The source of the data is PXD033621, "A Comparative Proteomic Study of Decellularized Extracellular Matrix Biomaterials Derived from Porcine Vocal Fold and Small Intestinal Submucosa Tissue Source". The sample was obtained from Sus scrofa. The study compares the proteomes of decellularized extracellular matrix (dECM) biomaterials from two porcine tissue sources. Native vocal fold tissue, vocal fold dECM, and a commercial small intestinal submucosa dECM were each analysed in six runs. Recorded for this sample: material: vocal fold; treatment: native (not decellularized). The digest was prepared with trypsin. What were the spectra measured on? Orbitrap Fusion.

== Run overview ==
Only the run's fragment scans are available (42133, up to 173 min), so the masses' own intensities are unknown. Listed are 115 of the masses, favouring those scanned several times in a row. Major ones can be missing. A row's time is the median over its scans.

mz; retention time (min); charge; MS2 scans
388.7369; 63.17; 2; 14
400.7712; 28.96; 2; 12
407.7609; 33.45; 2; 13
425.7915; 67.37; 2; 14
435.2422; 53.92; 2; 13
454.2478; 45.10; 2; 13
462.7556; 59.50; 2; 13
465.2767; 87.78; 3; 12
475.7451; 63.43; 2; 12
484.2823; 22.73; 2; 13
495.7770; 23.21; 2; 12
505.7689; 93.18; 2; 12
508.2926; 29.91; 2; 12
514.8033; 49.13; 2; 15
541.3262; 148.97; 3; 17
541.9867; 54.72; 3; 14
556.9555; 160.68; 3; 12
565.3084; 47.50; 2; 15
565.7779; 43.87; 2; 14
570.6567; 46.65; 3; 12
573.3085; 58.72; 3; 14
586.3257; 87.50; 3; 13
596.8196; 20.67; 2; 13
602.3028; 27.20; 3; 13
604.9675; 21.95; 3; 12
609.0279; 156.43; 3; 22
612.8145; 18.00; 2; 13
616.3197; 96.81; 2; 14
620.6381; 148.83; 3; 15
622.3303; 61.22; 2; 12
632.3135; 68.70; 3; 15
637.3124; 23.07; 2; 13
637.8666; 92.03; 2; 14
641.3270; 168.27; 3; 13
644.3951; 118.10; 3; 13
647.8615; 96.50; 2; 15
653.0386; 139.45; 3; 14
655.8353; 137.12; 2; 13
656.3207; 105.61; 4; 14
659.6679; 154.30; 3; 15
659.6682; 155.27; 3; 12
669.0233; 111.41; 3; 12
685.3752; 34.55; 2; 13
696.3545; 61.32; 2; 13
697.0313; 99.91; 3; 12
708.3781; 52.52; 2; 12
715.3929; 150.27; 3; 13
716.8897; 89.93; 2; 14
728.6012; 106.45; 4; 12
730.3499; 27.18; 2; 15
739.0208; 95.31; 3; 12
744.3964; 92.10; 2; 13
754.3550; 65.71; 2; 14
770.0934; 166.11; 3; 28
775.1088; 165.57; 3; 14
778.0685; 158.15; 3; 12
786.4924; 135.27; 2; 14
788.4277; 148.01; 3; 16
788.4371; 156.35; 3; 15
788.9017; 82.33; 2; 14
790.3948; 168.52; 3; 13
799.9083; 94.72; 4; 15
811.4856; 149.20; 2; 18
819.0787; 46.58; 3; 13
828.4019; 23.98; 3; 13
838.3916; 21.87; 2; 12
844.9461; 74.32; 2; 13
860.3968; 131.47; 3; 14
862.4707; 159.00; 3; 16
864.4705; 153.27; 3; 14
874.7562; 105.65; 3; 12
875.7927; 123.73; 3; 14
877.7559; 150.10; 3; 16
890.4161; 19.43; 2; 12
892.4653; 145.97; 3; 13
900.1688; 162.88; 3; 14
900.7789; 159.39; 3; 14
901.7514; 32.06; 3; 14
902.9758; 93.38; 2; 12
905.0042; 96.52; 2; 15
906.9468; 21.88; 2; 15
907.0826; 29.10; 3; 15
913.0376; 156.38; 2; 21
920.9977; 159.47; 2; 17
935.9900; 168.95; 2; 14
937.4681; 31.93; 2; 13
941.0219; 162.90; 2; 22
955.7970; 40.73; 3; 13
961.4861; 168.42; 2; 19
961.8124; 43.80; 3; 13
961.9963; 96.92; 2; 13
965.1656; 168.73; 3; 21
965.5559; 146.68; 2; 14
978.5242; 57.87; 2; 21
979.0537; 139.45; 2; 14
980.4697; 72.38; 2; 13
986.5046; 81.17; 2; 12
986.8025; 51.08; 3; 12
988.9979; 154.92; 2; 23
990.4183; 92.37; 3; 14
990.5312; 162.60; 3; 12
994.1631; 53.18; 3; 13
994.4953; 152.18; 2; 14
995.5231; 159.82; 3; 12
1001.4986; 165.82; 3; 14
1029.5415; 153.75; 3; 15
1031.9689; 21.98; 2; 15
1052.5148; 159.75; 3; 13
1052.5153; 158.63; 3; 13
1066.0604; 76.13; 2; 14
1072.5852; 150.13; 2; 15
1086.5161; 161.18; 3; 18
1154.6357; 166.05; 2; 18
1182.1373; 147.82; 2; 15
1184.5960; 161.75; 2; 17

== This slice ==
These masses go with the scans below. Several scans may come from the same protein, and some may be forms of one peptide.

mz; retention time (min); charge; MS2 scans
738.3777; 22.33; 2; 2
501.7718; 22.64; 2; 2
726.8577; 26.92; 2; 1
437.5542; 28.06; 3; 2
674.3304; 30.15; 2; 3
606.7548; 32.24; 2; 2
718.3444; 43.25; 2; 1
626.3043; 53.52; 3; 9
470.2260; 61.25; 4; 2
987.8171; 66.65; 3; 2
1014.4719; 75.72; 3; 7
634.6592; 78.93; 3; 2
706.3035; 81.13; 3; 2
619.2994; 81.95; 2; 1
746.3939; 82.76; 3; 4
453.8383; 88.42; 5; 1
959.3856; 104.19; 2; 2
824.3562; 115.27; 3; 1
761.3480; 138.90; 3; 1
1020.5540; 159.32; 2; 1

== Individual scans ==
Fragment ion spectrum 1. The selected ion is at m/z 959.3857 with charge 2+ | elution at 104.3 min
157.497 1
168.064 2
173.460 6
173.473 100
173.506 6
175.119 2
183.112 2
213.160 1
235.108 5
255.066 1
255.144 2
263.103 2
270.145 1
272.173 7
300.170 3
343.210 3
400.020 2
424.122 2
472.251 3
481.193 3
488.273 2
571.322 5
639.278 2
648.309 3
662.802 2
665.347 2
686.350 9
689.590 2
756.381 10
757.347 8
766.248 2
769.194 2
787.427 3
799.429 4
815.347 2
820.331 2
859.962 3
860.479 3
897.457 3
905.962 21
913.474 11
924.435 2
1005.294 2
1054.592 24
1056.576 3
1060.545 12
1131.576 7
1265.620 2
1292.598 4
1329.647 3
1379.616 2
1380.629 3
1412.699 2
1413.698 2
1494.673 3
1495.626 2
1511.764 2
Marked peaks: y1 (175.119), y2 (272.173), y3 (343.210), y4 (472.251), y5 (571.322), y6 (686.350), y7 (799.429), y8 (913.474), y9 (1060.545), y10 (1131.576), y11 (1292.598), y12 (1379.616), y13 (1494.673), b2 (263.103), b3 (424.122), b8 (1005.294), y2-NH3 (255.144), b6-H2O (769.194), a2 (235.108), y12 isotope (1380.629)
Hits: {"DFC[Carboxymethyl]DSC[Carboxymethyl]AFNIDVEAPR": "99%"}
Protein: Myosin-binding protein C, fast-type (A0A8D1L1H3)

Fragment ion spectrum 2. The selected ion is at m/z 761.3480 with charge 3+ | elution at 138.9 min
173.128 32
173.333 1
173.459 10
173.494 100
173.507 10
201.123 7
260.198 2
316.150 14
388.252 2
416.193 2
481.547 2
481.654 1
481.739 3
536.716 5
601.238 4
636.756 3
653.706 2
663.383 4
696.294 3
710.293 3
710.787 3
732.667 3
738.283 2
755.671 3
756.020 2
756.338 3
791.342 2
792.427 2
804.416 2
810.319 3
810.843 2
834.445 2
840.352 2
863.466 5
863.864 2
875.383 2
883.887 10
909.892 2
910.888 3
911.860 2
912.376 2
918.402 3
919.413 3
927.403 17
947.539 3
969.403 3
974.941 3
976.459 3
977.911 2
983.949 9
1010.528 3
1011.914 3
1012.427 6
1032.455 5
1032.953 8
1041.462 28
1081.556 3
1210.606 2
Marked peaks: y2 (260.198), y3 (388.252), y5 (663.383), y6 (792.427), y7 (863.466), y8 (1010.528), y9 (1081.556), y10 (1210.606), y13²⁺ (791.342), y15²⁺ (883.887), y16²⁺ (927.403), y17²⁺ (983.949), y18²⁺ (1041.462), b2 (201.123), b3 (316.150), y15-NH3²⁺ (875.383), y16-H2O²⁺ (918.402), y17-H2O²⁺ (974.941), y18-H2O²⁺ (1032.455), y18-NH3²⁺ (1032.953), a2 (173.128), precursor-NH3³⁺ (755.671)
Hits: {"SLDLSGQAFDEAFAEFQQLK, carrying a calcium ion in place of two protons (+37.947 Da) at an undetermined site": "90%"}
Protein: Myomesin 2 (MYOM2, A0A8D1E6J6)

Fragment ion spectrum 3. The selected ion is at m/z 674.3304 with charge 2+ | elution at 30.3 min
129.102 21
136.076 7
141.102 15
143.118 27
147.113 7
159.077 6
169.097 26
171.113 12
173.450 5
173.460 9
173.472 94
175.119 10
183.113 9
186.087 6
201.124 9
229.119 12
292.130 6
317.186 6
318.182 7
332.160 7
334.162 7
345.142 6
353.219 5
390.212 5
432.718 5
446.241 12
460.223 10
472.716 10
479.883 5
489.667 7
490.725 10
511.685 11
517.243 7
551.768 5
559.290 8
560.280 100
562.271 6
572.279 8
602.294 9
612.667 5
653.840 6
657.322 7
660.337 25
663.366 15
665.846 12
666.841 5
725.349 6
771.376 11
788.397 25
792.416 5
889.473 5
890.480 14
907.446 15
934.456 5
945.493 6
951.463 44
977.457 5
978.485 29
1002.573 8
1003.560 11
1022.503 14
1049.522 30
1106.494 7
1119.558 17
Marked peaks: y1 (147.113), y3 (318.182), y4 (446.241), y6 (660.337), y7 (788.397), y8 (951.463), y9 (1022.503), y10 (1119.558), b2 (229.119), b5 (560.280), y1-H2O (129.102), y7-NH3 (771.376), y10-NH3²⁺ (551.768), a2 (201.124), internal-PAYQ (460.223), internal-PAYQV (559.290), imm. Y (136.076)
Hits: {"LDPAYQVDQGNK": "99%"}
Protein: Myosin-binding protein C, fast-type (A0A8D1L1H3)

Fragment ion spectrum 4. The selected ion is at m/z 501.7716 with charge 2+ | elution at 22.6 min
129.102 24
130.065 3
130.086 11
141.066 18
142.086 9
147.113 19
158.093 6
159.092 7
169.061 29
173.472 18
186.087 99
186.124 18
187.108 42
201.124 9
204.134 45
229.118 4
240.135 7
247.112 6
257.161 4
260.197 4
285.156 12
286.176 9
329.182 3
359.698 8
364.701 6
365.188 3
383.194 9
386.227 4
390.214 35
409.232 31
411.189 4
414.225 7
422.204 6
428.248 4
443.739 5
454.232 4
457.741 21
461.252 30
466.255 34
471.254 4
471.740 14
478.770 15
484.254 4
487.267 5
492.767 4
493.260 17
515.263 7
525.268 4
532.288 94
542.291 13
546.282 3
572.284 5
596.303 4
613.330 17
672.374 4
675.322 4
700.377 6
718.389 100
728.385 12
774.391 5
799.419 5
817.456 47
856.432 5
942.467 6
Marked peaks: y1 (147.113), y2 (204.134), y3 (390.214), y4 (461.252), y5 (532.288), y6 (718.389), y6²⁺ (359.698), y7 (817.456), y7²⁺ (409.232), y8²⁺ (466.255), b2 (186.087), b3 (285.156), b4 (471.254), b5 (542.291), b6 (613.330), b8 (856.432), y1-H2O (129.102), y1-NH3 (130.086), y2-H2O (186.124), y2-NH3 (187.108), y5-NH3 (515.263), y8-NH3²⁺ (457.741), b2-NH3 (169.061), b4-NH3 (454.232), b5-NH3 (525.268), b6-NH3 (596.303), a2 (158.093), a3 (257.161), precursor-H2O²⁺ (492.767), precursor-NH3²⁺ (493.260), internal-VK[Carboxymethyl] (286.176), internal-K[Carboxymethyl]AA (329.182), internal-VK[Carboxymethyl]AA (428.248), imm. W (159.092)
Hits: {"ANVK[Carboxymethyl]AAWGK": "75%"}
Protein: Hemoglobin subunit alpha (HBA, P01965) (or a close relative), if the peptide is right

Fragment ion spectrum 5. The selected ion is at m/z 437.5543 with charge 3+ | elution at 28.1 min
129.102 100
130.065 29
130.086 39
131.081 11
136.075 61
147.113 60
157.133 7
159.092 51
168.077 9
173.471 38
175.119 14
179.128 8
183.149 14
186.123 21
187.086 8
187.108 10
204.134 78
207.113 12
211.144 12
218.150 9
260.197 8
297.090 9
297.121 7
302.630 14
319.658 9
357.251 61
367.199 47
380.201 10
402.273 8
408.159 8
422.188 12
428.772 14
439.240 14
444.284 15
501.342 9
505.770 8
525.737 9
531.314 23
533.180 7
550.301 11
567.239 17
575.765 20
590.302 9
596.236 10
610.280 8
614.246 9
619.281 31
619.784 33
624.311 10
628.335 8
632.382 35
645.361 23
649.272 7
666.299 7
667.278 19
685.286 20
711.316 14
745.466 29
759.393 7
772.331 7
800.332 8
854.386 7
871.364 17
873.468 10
Marked peaks: y1 (147.113), y2 (260.197), y3 (357.251), y3²⁺ (179.128), y4 (444.284), y5 (531.314), y6 (645.361), y8 (873.468), y9²⁺ (505.770), b4 (567.239), b5 (666.299), y1-H2O (129.102), y1-NH3 (130.086), y6-NH3 (628.335), y10-NH3²⁺ (590.302), b5-NH3 (649.272), imm. W (159.092)
Hits: {"NWHEVNSSPLK": "99%"}
Protein: Myomesin 2 (MYOM2, A0A8D1E6J6)

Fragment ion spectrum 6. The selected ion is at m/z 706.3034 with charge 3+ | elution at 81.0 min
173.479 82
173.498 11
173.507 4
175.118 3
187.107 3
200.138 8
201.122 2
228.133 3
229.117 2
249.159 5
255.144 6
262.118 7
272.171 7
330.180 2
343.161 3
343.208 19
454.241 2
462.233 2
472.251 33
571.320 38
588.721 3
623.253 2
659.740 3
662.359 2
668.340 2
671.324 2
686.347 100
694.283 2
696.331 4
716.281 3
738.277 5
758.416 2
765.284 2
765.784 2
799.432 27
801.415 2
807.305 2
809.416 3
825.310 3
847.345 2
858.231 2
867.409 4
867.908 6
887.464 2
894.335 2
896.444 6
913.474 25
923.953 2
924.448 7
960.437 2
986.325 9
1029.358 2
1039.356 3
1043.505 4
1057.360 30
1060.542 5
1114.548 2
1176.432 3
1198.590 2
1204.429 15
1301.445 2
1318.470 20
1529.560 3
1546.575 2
Relative to scan 1, this peptide measures about 199.13 Da heavier. Shared peaks include scan 1's y2, y3, y4, y5, y6, y7, y8 and y9. Moved by the same mass: scan 1's b2 to 462.233 (b4 here), b3 to 623.253 (b5 here), b8 to 1204.429 (b10 here).
Marked peaks: y1 (175.118), y2 (272.171), y3 (343.208), y4 (472.251), y5 (571.320), y6 (686.347), y7 (799.432), y8 (913.474), y9 (1060.542), b2 (200.138), b4 (462.233), b5 (623.253), b6 (738.277), b7 (825.310), b8 (986.325), b9 (1057.360), b10 (1204.429), b11 (1318.470), b11²⁺ (659.740), b12²⁺ (716.281), b13 (1546.575), y2-NH3 (255.144), y4-H2O (454.241), y6-H2O (668.340), y8-NH3 (896.444), y10-NH3 (1114.548), b7-H2O (807.305), b9-H2O (1039.356), b11-NH3 (1301.445), b13-NH3 (1529.560), b13-NH3²⁺ (765.284), a9 (1029.358), a10 (1176.432), internal-ID-CO (201.122), internal-NI (228.133), internal-ID (229.117), internal-FN (262.118), internal-NID (343.161), b13-NH3²⁺ isotope (765.784)
Hits: {"AKDFC[Carboxymethyl]DSC[Carboxymethyl]AFNIDVEAPR": "99%"}
Protein: Myosin-binding protein C, fast-type (A0A8D1L1H3)

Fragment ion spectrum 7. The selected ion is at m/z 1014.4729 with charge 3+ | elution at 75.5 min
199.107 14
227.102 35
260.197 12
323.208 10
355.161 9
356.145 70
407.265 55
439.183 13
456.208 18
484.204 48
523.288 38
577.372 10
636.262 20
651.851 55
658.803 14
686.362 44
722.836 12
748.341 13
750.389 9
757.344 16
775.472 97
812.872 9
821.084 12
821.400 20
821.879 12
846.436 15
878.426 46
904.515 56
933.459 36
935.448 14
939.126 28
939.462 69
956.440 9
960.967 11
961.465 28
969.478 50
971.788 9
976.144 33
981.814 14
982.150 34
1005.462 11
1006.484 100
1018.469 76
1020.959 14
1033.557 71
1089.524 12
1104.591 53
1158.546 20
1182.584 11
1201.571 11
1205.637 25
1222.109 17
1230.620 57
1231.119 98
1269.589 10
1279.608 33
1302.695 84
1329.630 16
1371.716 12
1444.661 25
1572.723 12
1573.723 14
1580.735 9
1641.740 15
Marked peaks: y2 (260.197), y3 (407.265), y5 (577.372), y7 (775.472), y8 (904.515), y9 (1033.557), y10 (1104.591), y11 (1205.637), y12 (1302.695), y12²⁺ (651.851), y18²⁺ (1018.469), y23²⁺ (1279.608), y26³⁺ (971.788), b4 (355.161), b5 (484.204), b9 (935.448), b10 (1006.484), b13 (1329.630), b14 (1444.661), b14²⁺ (722.836), b15 (1572.723), y13-H3PO4 (1371.716), y13-H3PO4²⁺ (686.362), y14-NH3 (1580.735), y14-H3PO4²⁺ (750.389), y18-H3PO4²⁺ (969.478), y23-H3PO4²⁺ (1230.620), b12-H2O (1182.584), b16-H3PO4 (1641.740), a5 (456.208), precursor-H3PO4³⁺ (981.814), internal-PT (199.107), internal-PE (227.102), internal-PPK (323.208), internal-PEE (356.145), internal-PPED (439.183), internal-PPKEA (523.288), precursor-H3PO4³⁺ isotope (982.150), y23-H3PO4²⁺ isotope (1231.119), b15 isotope (1573.723)
Hits: {"GAPEEPPKEAPPEDQS[Phospho]PTAEEPTGIFLK": "99%"}
Protein: Myosin-binding protein C, fast-type (A0A8D1L1H3)

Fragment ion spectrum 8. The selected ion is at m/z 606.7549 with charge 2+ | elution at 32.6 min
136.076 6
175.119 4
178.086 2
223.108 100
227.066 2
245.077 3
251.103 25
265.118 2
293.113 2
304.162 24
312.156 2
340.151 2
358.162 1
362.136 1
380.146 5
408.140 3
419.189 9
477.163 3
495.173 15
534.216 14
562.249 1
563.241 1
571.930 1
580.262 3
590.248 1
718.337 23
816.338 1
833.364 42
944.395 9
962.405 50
Marked peaks: y1 (175.119), y2 (304.162), y3 (419.189), y4 (534.216), y6 (718.337), y7 (833.364), y8 (962.405), y9²⁺ (563.241), b2 (251.103), b3 (380.146), b4 (495.173), y7-NH3 (816.338), y8-H2O (944.395), b3-H2O (362.136), b4-H2O (477.163), b5-H2O (590.248), a2 (223.108), internal-ED-H2O (227.066), internal-ED (245.077), internal-YE-CO (265.118), internal-YE (293.113), internal-EDI-H2O (340.151), internal-EDI (358.162), internal-YED (408.140), imm. Y (136.076)
Hits: {"SYEDIADDER": "99%"}
Protein: Myomesin 2 (MYOM2, A0A8D1E6J6)

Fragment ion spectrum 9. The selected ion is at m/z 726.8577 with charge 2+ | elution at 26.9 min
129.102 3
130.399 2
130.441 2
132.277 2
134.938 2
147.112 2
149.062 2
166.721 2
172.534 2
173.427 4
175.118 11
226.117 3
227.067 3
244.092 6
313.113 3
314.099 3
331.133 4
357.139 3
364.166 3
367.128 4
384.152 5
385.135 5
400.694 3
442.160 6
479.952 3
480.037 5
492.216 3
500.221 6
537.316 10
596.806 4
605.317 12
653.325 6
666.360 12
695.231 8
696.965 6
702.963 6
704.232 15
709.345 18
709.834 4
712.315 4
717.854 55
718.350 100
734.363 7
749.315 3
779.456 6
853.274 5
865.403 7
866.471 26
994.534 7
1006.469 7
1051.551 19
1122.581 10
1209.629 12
Marked peaks: y1 (175.118), y4 (537.316), y5 (666.360), y6 (779.456), y7 (866.471), y8 (994.534), y9 (1051.551), y10 (1122.581), y11 (1209.629), y11²⁺ (605.317), b2 (244.092), y11-NH3²⁺ (596.806), b2-NH3 (227.067), b3-H2O (313.113), b3-NH3 (314.099), b4-H2O (384.152), b4-NH3 (385.135), b5-NH3 (442.160), precursor-H2O²⁺ (717.854), precursor-NH3²⁺ (718.350)
Hits: {"QDSAGQSLESFKR": "99%"}
Protein: Myosin-binding protein C, fast-type (A0A8D1L1H3)

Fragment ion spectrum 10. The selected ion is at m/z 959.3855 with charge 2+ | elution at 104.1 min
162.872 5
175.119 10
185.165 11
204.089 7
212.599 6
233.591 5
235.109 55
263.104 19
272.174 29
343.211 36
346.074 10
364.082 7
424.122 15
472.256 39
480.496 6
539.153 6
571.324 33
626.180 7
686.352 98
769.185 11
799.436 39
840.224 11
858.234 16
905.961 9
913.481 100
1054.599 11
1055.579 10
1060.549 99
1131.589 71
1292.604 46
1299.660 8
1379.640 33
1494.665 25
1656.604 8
The same precursor as scan 1 and at about the same time. The peaks in common include that scan's y6, y7, y8, y9, y10, y11, y12 and y13.
Marked peaks: y1 (175.119), y2 (272.174), y3 (343.211), y4 (472.256), y5 (571.324), y6 (686.352), y7 (799.436), y8 (913.481), y9 (1060.549), y10 (1131.589), y11 (1292.604), y12 (1379.640), y13 (1494.665), b2 (263.104), b3 (424.122), b4 (539.153), b5 (626.180), b7 (858.234), b6-H2O (769.185), b7-H2O (840.224), a2 (235.109), internal-C[Carboxymethyl]DS-H2O (346.074), internal-C[Carboxymethyl]DS (364.082)
Hits: {"DFC[Carboxymethyl]DSC[Carboxymethyl]AFNIDVEAPR": "99%"}
Protein: Myosin-binding protein C, fast-type (A0A8D1L1H3)

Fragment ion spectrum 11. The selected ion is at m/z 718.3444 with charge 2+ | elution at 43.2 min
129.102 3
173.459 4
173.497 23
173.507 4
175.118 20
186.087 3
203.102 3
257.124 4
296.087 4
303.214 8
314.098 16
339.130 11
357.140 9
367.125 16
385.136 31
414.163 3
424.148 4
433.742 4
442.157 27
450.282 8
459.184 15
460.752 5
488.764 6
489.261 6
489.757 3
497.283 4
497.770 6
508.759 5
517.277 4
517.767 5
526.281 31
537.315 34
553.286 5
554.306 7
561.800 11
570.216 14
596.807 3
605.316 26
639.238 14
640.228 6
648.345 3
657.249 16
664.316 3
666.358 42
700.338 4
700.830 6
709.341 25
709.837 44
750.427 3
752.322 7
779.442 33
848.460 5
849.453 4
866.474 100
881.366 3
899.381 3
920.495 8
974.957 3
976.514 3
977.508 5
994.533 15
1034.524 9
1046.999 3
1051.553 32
Against scan 9, the neutral mass is about 17.03 Da lighter. Shared peaks include scan 9's y1, y4, y5, y6, y7, y8, y9 and y11²⁺.
Marked peaks: y1 (175.118), y2 (303.214), y3 (450.282), y4 (537.315), y5 (666.358), y6 (779.442), y7 (866.474), y7²⁺ (433.742), y8 (994.533), y8²⁺ (497.770), y9 (1051.553), y9²⁺ (526.281), y10²⁺ (561.800), y11²⁺ (605.316), b3 (314.098), b4 (385.136), b5 (442.157), b6 (570.216), b7 (657.249), b9 (899.381), y5-H2O (648.345), y7-H2O (848.460), y7-NH3 (849.453), y8-H2O (976.514), y8-NH3 (977.508), y8-H2O²⁺ (488.764), y8-NH3²⁺ (489.261), y9-NH3 (1034.524), y9-H2O²⁺ (517.277), y9-NH3²⁺ (517.767), y10-NH3²⁺ (553.286), y11-NH3²⁺ (596.807), b3-H2O (296.087), b4-H2O (367.125), b5-H2O (424.148), b7-H2O (639.238), b8-H2O (752.322), b9-H2O (881.366), a4 (357.140), a5 (414.163), precursor-H2O²⁺ (709.341), precursor-NH3²⁺ (709.837), internal-GQ (186.087), internal-AGQ (257.124)
Hits: {"[Gln->pyro-Glu]-QDSAGQSLESFKR": "99%"}
Protein: Myosin-binding protein C, fast-type (A0A8D1L1H3)

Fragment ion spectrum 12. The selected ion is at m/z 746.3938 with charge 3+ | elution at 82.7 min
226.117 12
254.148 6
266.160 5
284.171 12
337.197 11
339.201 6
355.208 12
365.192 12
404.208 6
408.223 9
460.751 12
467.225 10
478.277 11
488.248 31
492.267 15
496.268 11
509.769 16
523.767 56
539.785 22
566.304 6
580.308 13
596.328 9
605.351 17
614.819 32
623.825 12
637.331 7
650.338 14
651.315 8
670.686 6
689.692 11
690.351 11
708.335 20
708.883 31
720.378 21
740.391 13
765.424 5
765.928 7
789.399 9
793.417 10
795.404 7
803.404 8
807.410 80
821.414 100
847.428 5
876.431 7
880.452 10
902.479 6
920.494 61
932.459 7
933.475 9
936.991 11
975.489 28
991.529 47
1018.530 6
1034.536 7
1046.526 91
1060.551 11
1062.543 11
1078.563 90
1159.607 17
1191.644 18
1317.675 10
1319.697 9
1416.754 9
Marked peaks: y2 (284.171), y3 (355.208), y4 (492.267), y5 (605.351), y6 (720.378), y7 (807.410), y7²⁺ (404.208), y8 (920.494), y8²⁺ (460.751), y9 (991.529), y9²⁺ (496.268), y10 (1078.563), y10²⁺ (539.785), y11 (1191.644), y11²⁺ (596.328), y13 (1319.697), y14 (1416.754), y14²⁺ (708.883), y15²⁺ (765.424), y17²⁺ (880.452), y18²⁺ (936.991), y19³⁺ (670.686), y20³⁺ (689.692), b4 (365.192), b5 (478.277), b7 (708.335), b8 (821.414), b10 (975.489), b10²⁺ (488.248), b11 (1046.526), b11²⁺ (523.767), b12 (1159.607), b12²⁺ (580.308), b13²⁺ (623.825), b14 (1317.675), y2-H2O (266.160), y3-H2O (337.197), y7-H2O (789.399), y8-H2O (902.479), y10-H2O (1060.551), b8-H2O (803.404), b13-H2O²⁺ (614.819), b14-H2O²⁺ (650.338), a8 (793.417), a11 (1018.530), precursor-H2O³⁺ (740.391), internal-PGA (226.117), internal-LPGA (339.201), y15²⁺ isotope (765.928)
Hits: {"AVGHLDDLPGALSALSDLHAHK": "99%"}
Protein: Hemoglobin subunit alpha (HBA, P01965) (or a close relative)

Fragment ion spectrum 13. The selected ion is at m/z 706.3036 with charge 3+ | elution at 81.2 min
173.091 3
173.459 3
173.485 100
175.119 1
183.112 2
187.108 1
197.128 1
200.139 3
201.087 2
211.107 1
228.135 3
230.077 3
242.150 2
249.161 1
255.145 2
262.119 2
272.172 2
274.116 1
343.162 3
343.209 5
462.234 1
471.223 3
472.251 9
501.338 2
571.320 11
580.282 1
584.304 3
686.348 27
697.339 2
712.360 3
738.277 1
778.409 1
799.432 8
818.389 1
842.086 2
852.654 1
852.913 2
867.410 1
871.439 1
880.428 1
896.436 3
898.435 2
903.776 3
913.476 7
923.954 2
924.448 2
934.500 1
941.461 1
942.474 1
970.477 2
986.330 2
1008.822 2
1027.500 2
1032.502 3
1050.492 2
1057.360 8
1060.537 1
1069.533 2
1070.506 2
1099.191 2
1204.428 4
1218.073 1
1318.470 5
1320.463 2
Same precursor as scan 6 and at about the same time. Recurring here: scan 6's y2, y3, y4, y5, y6, y7, y8 and y9.
Marked peaks: y1 (175.119), y2 (272.172), y3 (343.209), y4 (472.251), y5 (571.320), y6 (686.348), y7 (799.432), y8 (913.476), y9 (1060.537), b2 (200.139), b4 (462.234), b6 (738.277), b8 (986.330), b9 (1057.360), b10 (1204.428), b11 (1318.470), y2-NH3 (255.145), b2-NH3 (183.112), internal-NID (343.162)
Hits: {"AKDFC[Carboxymethyl]DSC[Carboxymethyl]AFNIDVEAPR": "99%"}
Protein: Myosin-binding protein C, fast-type (A0A8D1L1H3)

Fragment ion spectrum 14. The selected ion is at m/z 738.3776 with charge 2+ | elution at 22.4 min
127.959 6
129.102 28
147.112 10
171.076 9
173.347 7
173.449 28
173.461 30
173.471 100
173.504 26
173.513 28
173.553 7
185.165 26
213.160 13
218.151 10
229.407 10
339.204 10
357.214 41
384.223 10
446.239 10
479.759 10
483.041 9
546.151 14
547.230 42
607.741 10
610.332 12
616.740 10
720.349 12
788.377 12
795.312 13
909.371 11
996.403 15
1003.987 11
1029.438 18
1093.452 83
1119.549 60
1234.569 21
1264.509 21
Relative to scan 3, the neutral mass is about 128.09 Da heavier. Recurring here: that scan's y1, y4 and y10. Shifted by that mass: that scan's b2 to 357.214 (b3 here).
Marked peaks: y1 (147.112), y4 (446.239), y7 (788.377), y10 (1119.549), y11 (1234.569), b3 (357.214), y1-H2O (129.102), b3-H2O (339.204)
Hits: {"KLDPAYQVDQGNK": "90%"}
Protein: Myosin-binding protein C, fast-type (A0A8D1L1H3)

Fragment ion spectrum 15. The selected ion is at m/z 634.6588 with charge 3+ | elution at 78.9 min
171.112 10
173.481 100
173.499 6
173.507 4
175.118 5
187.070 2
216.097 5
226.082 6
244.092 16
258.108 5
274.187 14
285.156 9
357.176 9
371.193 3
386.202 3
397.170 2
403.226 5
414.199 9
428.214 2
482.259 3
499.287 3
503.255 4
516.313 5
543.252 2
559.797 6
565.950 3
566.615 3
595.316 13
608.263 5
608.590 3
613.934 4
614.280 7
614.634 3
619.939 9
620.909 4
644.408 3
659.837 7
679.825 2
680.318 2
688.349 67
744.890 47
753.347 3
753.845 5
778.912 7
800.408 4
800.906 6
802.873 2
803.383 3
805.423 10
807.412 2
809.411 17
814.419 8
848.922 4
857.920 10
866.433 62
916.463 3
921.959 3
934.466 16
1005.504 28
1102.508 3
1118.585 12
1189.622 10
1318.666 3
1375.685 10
Marked peaks: y1 (175.118), y2 (274.187), y3 (403.226), y4 (516.313), y5 (644.408), y6 (805.423), y7 (934.466), y8 (1005.504), y8²⁺ (503.255), y9 (1118.585), y9²⁺ (559.797), y10 (1189.622), y10²⁺ (595.316), y11 (1318.666), y11²⁺ (659.837), y12 (1375.685), y12²⁺ (688.349), y13²⁺ (744.890), y14²⁺ (809.411), y15²⁺ (866.433), b2 (171.112), b3 (285.156), b4 (414.199), y3-NH3 (386.202), y4-NH3 (499.287), y7-H2O (916.463), y14-H2O²⁺ (800.408), y15-NH3²⁺ (857.920), b4-NH3 (397.170), internal-GE (187.070), internal-NE-CO (216.097), internal-NE-H2O (226.082), internal-NE (244.092), internal-GEA (258.108), internal-NEL (357.176), internal-LGEA (371.193), y14-H2O²⁺ isotope (800.906)
Hits: {"AVNELGEALAEC[Carboxymethyl]KLEVR": "99%"}
Protein: a variant or close relative of Myosin-binding protein C, fast-type (A0A8D1L1H3)

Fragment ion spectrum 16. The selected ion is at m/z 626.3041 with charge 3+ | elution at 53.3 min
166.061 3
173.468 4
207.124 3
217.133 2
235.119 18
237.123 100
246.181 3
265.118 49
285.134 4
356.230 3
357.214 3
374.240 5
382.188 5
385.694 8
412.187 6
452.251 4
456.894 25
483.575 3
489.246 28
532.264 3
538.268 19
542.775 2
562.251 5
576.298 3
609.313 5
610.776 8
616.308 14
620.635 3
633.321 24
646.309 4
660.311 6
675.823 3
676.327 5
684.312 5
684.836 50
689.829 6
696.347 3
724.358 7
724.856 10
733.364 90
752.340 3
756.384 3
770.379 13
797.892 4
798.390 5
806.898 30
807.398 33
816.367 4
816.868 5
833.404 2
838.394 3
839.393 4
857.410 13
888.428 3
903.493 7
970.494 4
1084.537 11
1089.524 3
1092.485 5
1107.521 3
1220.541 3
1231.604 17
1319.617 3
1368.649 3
Marked peaks: y2 (246.181), y3 (374.240), y5 (576.298), y6 (633.321), y7 (770.379), y7²⁺ (385.694), y8 (857.410), y9 (970.494), y10 (1084.537), y10²⁺ (542.775), y11 (1231.604), y11²⁺ (616.308), y12²⁺ (684.836), y13²⁺ (733.364), y13³⁺ (489.246), y14²⁺ (806.898), y14³⁺ (538.268), y15²⁺ (888.428), b2 (265.118), b3 (412.187), b9 (1107.521), b13²⁺ (752.340), b14²⁺ (816.367), y3-H2O (356.230), y3-NH3 (357.214), y8-H2O (839.393), y12-NH3²⁺ (676.327), y13-H2O²⁺ (724.358), y13-NH3²⁺ (724.856), y14-H2O²⁺ (797.892), y14-NH3²⁺ (798.390), b9-H2O (1089.524), a2 (237.123), precursor-NH3³⁺ (620.635), internal-PH-CO (207.124), internal-PH (235.119), internal-HF (285.134), internal-FPH (382.188), internal-PHFNL (609.313), internal-PHFNLS (696.347), y14²⁺ isotope (807.398), b14²⁺ isotope (816.868)
Hits: {"TYFPHFNLSHGSDQVK": "99%"}
Protein: Hemoglobin subunit alpha (HBA, P01965) (or a close relative)

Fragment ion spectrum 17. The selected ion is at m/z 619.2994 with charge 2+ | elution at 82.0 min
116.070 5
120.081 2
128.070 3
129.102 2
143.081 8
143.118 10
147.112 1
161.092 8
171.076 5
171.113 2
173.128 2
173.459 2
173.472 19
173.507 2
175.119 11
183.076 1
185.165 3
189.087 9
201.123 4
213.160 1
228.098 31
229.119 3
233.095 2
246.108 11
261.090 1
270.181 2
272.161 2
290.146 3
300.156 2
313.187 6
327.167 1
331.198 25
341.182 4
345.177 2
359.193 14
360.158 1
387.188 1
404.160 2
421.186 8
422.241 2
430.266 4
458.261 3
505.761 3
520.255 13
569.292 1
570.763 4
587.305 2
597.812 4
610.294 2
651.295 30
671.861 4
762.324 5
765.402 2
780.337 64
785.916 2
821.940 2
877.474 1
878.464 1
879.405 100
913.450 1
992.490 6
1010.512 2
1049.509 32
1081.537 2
Marked peaks: y1 (175.119), y2 (290.146), y3 (421.186), y4 (520.255), y5 (651.295), y6 (780.337), y7 (879.405), y8 (992.490), y9 (1049.509), b2 (189.087), b3 (246.108), b4 (359.193), b5 (458.261), b6 (587.305), y3-NH3 (404.160), y6-H2O (762.324), b2-H2O (171.076), b3-H2O (228.098), b4-H2O (341.182), b6-H2O (569.292), a2 (161.092), a4 (331.198), a5 (430.266), precursor-H2O²⁺ (610.294), internal-GI-CO (143.118), internal-GI (171.113), internal-IV-CO (185.165), internal-VE-CO (201.123), internal-IV (213.160), internal-VE (229.119), internal-EM-CO (233.095), internal-EM (261.090), internal-GIV (270.181), internal-TGI (272.161), internal-VEM (360.158)
Hits: {"STGIVEMVMDR": "99%"}
Protein: Myomesin 2 (MYOM2, A0A8D1E6J6)

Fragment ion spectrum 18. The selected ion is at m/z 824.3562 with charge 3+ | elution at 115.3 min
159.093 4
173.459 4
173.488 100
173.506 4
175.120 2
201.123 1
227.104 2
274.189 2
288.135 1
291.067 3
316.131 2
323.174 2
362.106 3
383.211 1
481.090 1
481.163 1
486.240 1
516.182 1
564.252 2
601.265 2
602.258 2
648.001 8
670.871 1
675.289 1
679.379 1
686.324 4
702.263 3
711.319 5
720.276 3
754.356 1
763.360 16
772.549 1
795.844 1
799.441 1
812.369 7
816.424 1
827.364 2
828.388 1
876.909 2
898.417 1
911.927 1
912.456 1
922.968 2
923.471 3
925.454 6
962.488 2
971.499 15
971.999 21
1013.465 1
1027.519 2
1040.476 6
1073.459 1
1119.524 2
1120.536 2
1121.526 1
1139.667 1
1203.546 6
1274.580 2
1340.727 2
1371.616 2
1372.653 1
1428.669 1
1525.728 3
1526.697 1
Marked peaks: y1 (175.120), y2 (274.189), y4 (564.252), y5 (711.319), y6 (812.369), y7 (925.454), y8 (1040.476), y9 (1203.546), y10 (1274.580), y11 (1371.616), y11²⁺ (686.324), y12 (1428.669), y13 (1525.728), y13²⁺ (763.360), y16²⁺ (911.927), b2 (291.067), b3 (362.106), b6 (720.276), y13-H2O²⁺ (754.356), b6-H2O (702.263), internal-PGPA (323.174), internal-PGPAY (486.240), internal-PGPAYD (601.265), imm. W (159.093)
Hits: {"C[Carboxymethyl]EAWTAPEPGPAYDLTFC[Carboxymethyl]EVR": "99%"}
Protein: Myomesin 2 (MYOM2, A0A8D1E6J6)

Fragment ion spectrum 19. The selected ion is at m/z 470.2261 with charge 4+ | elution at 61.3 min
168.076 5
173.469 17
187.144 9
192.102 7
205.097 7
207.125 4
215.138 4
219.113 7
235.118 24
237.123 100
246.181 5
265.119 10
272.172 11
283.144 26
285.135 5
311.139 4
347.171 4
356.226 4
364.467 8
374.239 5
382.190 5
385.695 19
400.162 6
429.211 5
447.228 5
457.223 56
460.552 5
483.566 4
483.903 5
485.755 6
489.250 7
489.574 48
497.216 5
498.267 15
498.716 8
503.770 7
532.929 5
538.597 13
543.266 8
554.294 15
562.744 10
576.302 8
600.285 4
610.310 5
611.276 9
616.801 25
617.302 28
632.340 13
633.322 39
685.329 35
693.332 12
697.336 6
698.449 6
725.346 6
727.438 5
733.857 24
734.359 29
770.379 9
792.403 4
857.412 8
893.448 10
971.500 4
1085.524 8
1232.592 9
Relative to scan 16, the neutral mass is about 0.98 Da heavier. Shared peaks include scan 16's b2, y2, y3, y5, y6, y7, y7²⁺ and y8. Moved by the same mass, divided by the ion's charge: scan 16's y10 to 1085.524, y10²⁺ to 543.266, y11 to 1232.592, y11²⁺ to 616.801, y12²⁺ to 685.329.
Marked peaks: y2 (246.181), y3 (374.239), y5 (576.302), y6 (633.322), y7 (770.379), y7²⁺ (385.695), y8 (857.412), y8²⁺ (429.211), y9²⁺ (485.755), y10 (1085.524), y10²⁺ (543.266), y11 (1232.592), y11²⁺ (616.801), y12²⁺ (685.329), y12³⁺ (457.223), y13²⁺ (733.857), y13³⁺ (489.574), y14³⁺ (538.597), b2 (265.119), y13-NH3²⁺ (725.346), a2 (237.123), internal-PH-CO (207.125), internal-PH (235.118), internal-YF-CO (283.144), internal-HF (285.135), internal-YF (311.139), internal-FPH (382.190), internal-HFN[Deamidated] (400.162), internal-PHFN[Deamidated] (497.216), internal-PHFN[Deamidated]LS (697.336), y11²⁺ isotope (617.302), y13²⁺ isotope (734.359)
Hits: {"TYFPHFN[Deamidated]LSHGSDQVK": "99%"}
Protein: Hemoglobin subunit alpha (HBA, P01965) (or a close relative)

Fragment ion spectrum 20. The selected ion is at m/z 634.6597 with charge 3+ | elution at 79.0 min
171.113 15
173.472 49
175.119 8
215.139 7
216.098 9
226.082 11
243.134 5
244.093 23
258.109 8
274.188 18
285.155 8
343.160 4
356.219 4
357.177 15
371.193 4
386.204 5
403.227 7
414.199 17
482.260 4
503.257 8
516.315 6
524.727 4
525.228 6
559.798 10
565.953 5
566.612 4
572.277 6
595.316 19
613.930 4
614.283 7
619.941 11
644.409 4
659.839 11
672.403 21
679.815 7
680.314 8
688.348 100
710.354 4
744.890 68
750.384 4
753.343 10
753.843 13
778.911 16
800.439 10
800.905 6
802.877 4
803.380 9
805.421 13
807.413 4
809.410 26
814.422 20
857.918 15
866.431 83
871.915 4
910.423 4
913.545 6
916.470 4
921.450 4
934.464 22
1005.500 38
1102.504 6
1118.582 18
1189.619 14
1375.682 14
Same precursor as scan 15 and at about the same time. The peaks in common include scan 15's y10, y10²⁺, y11²⁺, y12, y12²⁺, y13²⁺, y14²⁺ and y15²⁺.
Marked peaks: y1 (175.119), y2 (274.188), y3 (403.227), y4 (516.315), y5 (644.409), y6 (805.421), y7 (934.464), y8 (1005.500), y8²⁺ (503.257), y9 (1118.582), y9²⁺ (559.798), y10 (1189.619), y10²⁺ (595.316), y11²⁺ (659.839), y12 (1375.682), y12²⁺ (688.348), y13²⁺ (744.890), y14²⁺ (809.410), y15²⁺ (866.431), b2 (171.113), b3 (285.155), b4 (414.199), b14²⁺ (750.384), y3-NH3 (386.204), y14-NH3²⁺ (800.905), y15-NH3²⁺ (857.918), internal-EL-CO (215.139), internal-NE-CO (216.098), internal-NE-H2O (226.082), internal-EL (243.134), internal-NE (244.093), internal-GEA (258.109), internal-VNE (343.160), internal-NEL (357.177), internal-LGEA (371.193)
Hits: {"AVNELGEALAEC[Carboxymethyl]KLEVR": "99%"}
Protein: a variant or close relative of Myosin-binding protein C, fast-type (A0A8D1L1H3)

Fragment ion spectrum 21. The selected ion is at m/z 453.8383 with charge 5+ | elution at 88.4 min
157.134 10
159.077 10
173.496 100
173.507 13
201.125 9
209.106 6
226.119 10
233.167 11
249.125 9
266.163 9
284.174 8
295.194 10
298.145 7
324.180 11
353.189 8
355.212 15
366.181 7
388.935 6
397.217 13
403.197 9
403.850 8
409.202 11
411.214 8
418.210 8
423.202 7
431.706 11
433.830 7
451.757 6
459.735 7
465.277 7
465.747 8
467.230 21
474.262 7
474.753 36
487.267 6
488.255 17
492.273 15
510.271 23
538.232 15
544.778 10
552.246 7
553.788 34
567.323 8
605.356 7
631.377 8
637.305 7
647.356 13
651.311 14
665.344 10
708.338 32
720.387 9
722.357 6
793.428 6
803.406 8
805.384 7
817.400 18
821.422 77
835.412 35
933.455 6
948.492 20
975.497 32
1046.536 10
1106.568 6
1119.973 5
Relative to scan 12, the neutral mass is about 28.00 Da heavier. Shared peaks include scan 12's b10, b10²⁺, b11, y2, y3, y4, y5 and y6. Moved by the same mass, divided by the ion's charge: that scan's y7 to 835.412, y7²⁺ to 418.210, y8 to 948.492, y8²⁺ to 474.753, y9²⁺ to 510.271.
Marked peaks: y2 (284.174), y3 (355.212), y4 (492.273), y5 (605.356), y6 (720.387), y7 (835.412), y7²⁺ (418.210), y8 (948.492), y8²⁺ (474.753), y9²⁺ (510.271), y10 (1106.568), y10²⁺ (553.788), b7 (708.338), b8 (821.422), b8²⁺ (411.214), b10 (975.497), b10²⁺ (488.255), b11 (1046.536), y2-H2O (266.163), y4-H2O (474.262), y7-H2O (817.400), y7-H2O²⁺ (409.202), y8-H2O²⁺ (465.747), y10-H2O²⁺ (544.778), b8-H2O (803.406), a8 (793.428), internal-SA (159.077), internal-LS (201.125), internal-HA (209.106), internal-PGA (226.119), internal-HLD (366.181), internal-GHLD (423.202)
Hits: {"AVGHLDDLPGALSALS[Formyl]DLHAHK": "90%"}
Protein: Hemoglobin subunit alpha (HBA, P01965) (or a close relative)

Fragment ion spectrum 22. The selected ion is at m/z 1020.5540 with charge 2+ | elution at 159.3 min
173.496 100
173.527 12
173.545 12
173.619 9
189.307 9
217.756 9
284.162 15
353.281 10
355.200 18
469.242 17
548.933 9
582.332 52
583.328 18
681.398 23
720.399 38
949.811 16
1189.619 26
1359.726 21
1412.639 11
Marked peaks: y6 (720.399), y11 (1189.619), y13 (1359.726), b3 (284.162), b4 (355.200), b5 (469.242), b6 (582.332), b7 (681.398)
Hits: {"[Formyl]-IAAANLVGIGLPSDPSELFK": "40%"}
Protein: Myomesin 2 (MYOM2, A0A8D1E6J6), if the peptide is right

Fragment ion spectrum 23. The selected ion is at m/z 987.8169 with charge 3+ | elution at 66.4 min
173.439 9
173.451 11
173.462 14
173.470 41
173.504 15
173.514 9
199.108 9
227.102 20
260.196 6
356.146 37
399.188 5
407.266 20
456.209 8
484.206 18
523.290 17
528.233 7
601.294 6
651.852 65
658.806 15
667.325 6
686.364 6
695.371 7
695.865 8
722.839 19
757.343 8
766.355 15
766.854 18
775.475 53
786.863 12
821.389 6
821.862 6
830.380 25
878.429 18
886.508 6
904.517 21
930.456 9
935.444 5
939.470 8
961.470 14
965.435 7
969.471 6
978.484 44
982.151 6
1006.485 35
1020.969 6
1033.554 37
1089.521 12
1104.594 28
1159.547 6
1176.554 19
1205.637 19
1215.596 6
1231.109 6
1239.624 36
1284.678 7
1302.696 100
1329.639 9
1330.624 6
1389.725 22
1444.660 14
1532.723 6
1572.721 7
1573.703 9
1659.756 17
Relative to scan 7, this peptide measures about 79.97 Da lighter. The peaks in common include scan 7's y3, y7, y8, y9, y10, y11, y12 and y12²⁺. Shifted by that mass, divided by the ion's charge: that scan's y18²⁺ to 978.484, y23²⁺ to 1239.624.
Marked peaks: y2 (260.196), y3 (407.266), y7 (775.475), y8 (904.517), y9 (1033.554), y10 (1104.594), y11 (1205.637), y12 (1302.696), y12²⁺ (651.852), y13 (1389.725), y13²⁺ (695.371), y18²⁺ (978.484), y23²⁺ (1239.624), b5 (484.206), b9 (935.444), b10 (1006.485), b13 (1329.639), b14 (1444.660), b14²⁺ (722.839), b15 (1572.721), b15²⁺ (786.863), b16 (1659.756), b16²⁺ (830.380), y8-H2O (886.508), y12-H2O (1284.678), y13-H2O²⁺ (686.364), y18-H2O²⁺ (969.471), y23-NH3²⁺ (1231.109), b16-NH3²⁺ (821.862), b20-NH3²⁺ (1020.969), a5 (456.209), precursor-NH3³⁺ (982.151), internal-PT (199.108), internal-PE (227.102), internal-PEE (356.146), internal-PTAE (399.188), internal-PPKEA (523.290), internal-PTAEE (528.233)
Hits: {"GAPEEPPKEAPPEDQSPTAEEPTGIFLK": "99%"}
Protein: Myosin-binding protein C, fast-type (A0A8D1L1H3)

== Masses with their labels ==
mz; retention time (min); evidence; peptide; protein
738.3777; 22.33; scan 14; KLDPAYQVDQGNK; Myosin-binding protein C, fast-type (A0A8D1L1H3)
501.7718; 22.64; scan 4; ANVK[Carboxymethyl]AAWGK (uncertain); HBA (or a close relative), if the peptide is right
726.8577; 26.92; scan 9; QDSAGQSLESFKR; Myosin-binding protein C, fast-type (A0A8D1L1H3)
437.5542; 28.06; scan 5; NWHEVNSSPLK; MYOM2
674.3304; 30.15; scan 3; LDPAYQVDQGNK; Myosin-binding protein C, fast-type (A0A8D1L1H3)
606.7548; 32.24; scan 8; SYEDIADDER; MYOM2
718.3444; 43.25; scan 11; [Gln->pyro-Glu]-QDSAGQSLESFKR; Myosin-binding protein C, fast-type (A0A8D1L1H3)
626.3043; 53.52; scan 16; TYFPHFNLSHGSDQVK; HBA (or a close relative)
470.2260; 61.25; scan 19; TYFPHFN[Deamidated]LSHGSDQVK; HBA (or a close relative)
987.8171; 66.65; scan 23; GAPEEPPKEAPPEDQSPTAEEPTGIFLK; Myosin-binding protein C, fast-type (A0A8D1L1H3)
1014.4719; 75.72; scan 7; GAPEEPPKEAPPEDQS[Phospho]PTAEEPTGIFLK; Myosin-binding protein C, fast-type (A0A8D1L1H3)
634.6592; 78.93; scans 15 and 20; AVNELGEALAEC[Carboxymethyl]KLEVR; a variant or close relative of Myosin-binding protein C, fast-type (A0A8D1L1H3)
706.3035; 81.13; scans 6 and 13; AKDFC[Carboxymethyl]DSC[Carboxymethyl]AFNIDVEAPR; Myosin-binding protein C, fast-type (A0A8D1L1H3)
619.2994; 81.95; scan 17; STGIVEMVMDR; MYOM2
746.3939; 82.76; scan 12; AVGHLDDLPGALSALSDLHAHK; HBA (or a close relative)
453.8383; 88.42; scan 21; AVGHLDDLPGALSALS[Formyl]DLHAHK; HBA (or a close relative)
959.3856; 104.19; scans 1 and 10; DFC[Carboxymethyl]DSC[Carboxymethyl]AFNIDVEAPR; Myosin-binding protein C, fast-type (A0A8D1L1H3)
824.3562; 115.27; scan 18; C[Carboxymethyl]EAWTAPEPGPAYDLTFC[Carboxymethyl]EVR; MYOM2
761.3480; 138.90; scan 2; SLDLSGQAFDEAFAEFQQLK with a calcium ion in place of two protons (+37.947 Da); the site is not settled; MYOM2
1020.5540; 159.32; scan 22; [Formyl]-IAAANLVGIGLPSDPSELFK (only a guess); MYOM2, if the peptide is right

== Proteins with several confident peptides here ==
- Scans 1, 3, 6, 7, 9, 10, 11, 13, 14, 15, 20 and 23: 7 peptides of Myosin-binding protein C, fast-type (A0A8D1L1H3) or of its close relatives.
- Scans 2, 5, 8, 17 and 18: 5 peptides of Myomesin 2 (MYOM2, A0A8D1E6J6). These scans cover residues 778-788, 827-847, 968-977, 1091-1101 and 1337-1356 of its 1484 residues. Scan 22 may belong here too.
- Scans 12, 16, 19 and 21: 2 peptides of Hemoglobin subunit alpha (HBA, P01965). These scans cover residues 41-56 and 69-90 of its 141 residues. Scan 4 may belong here too.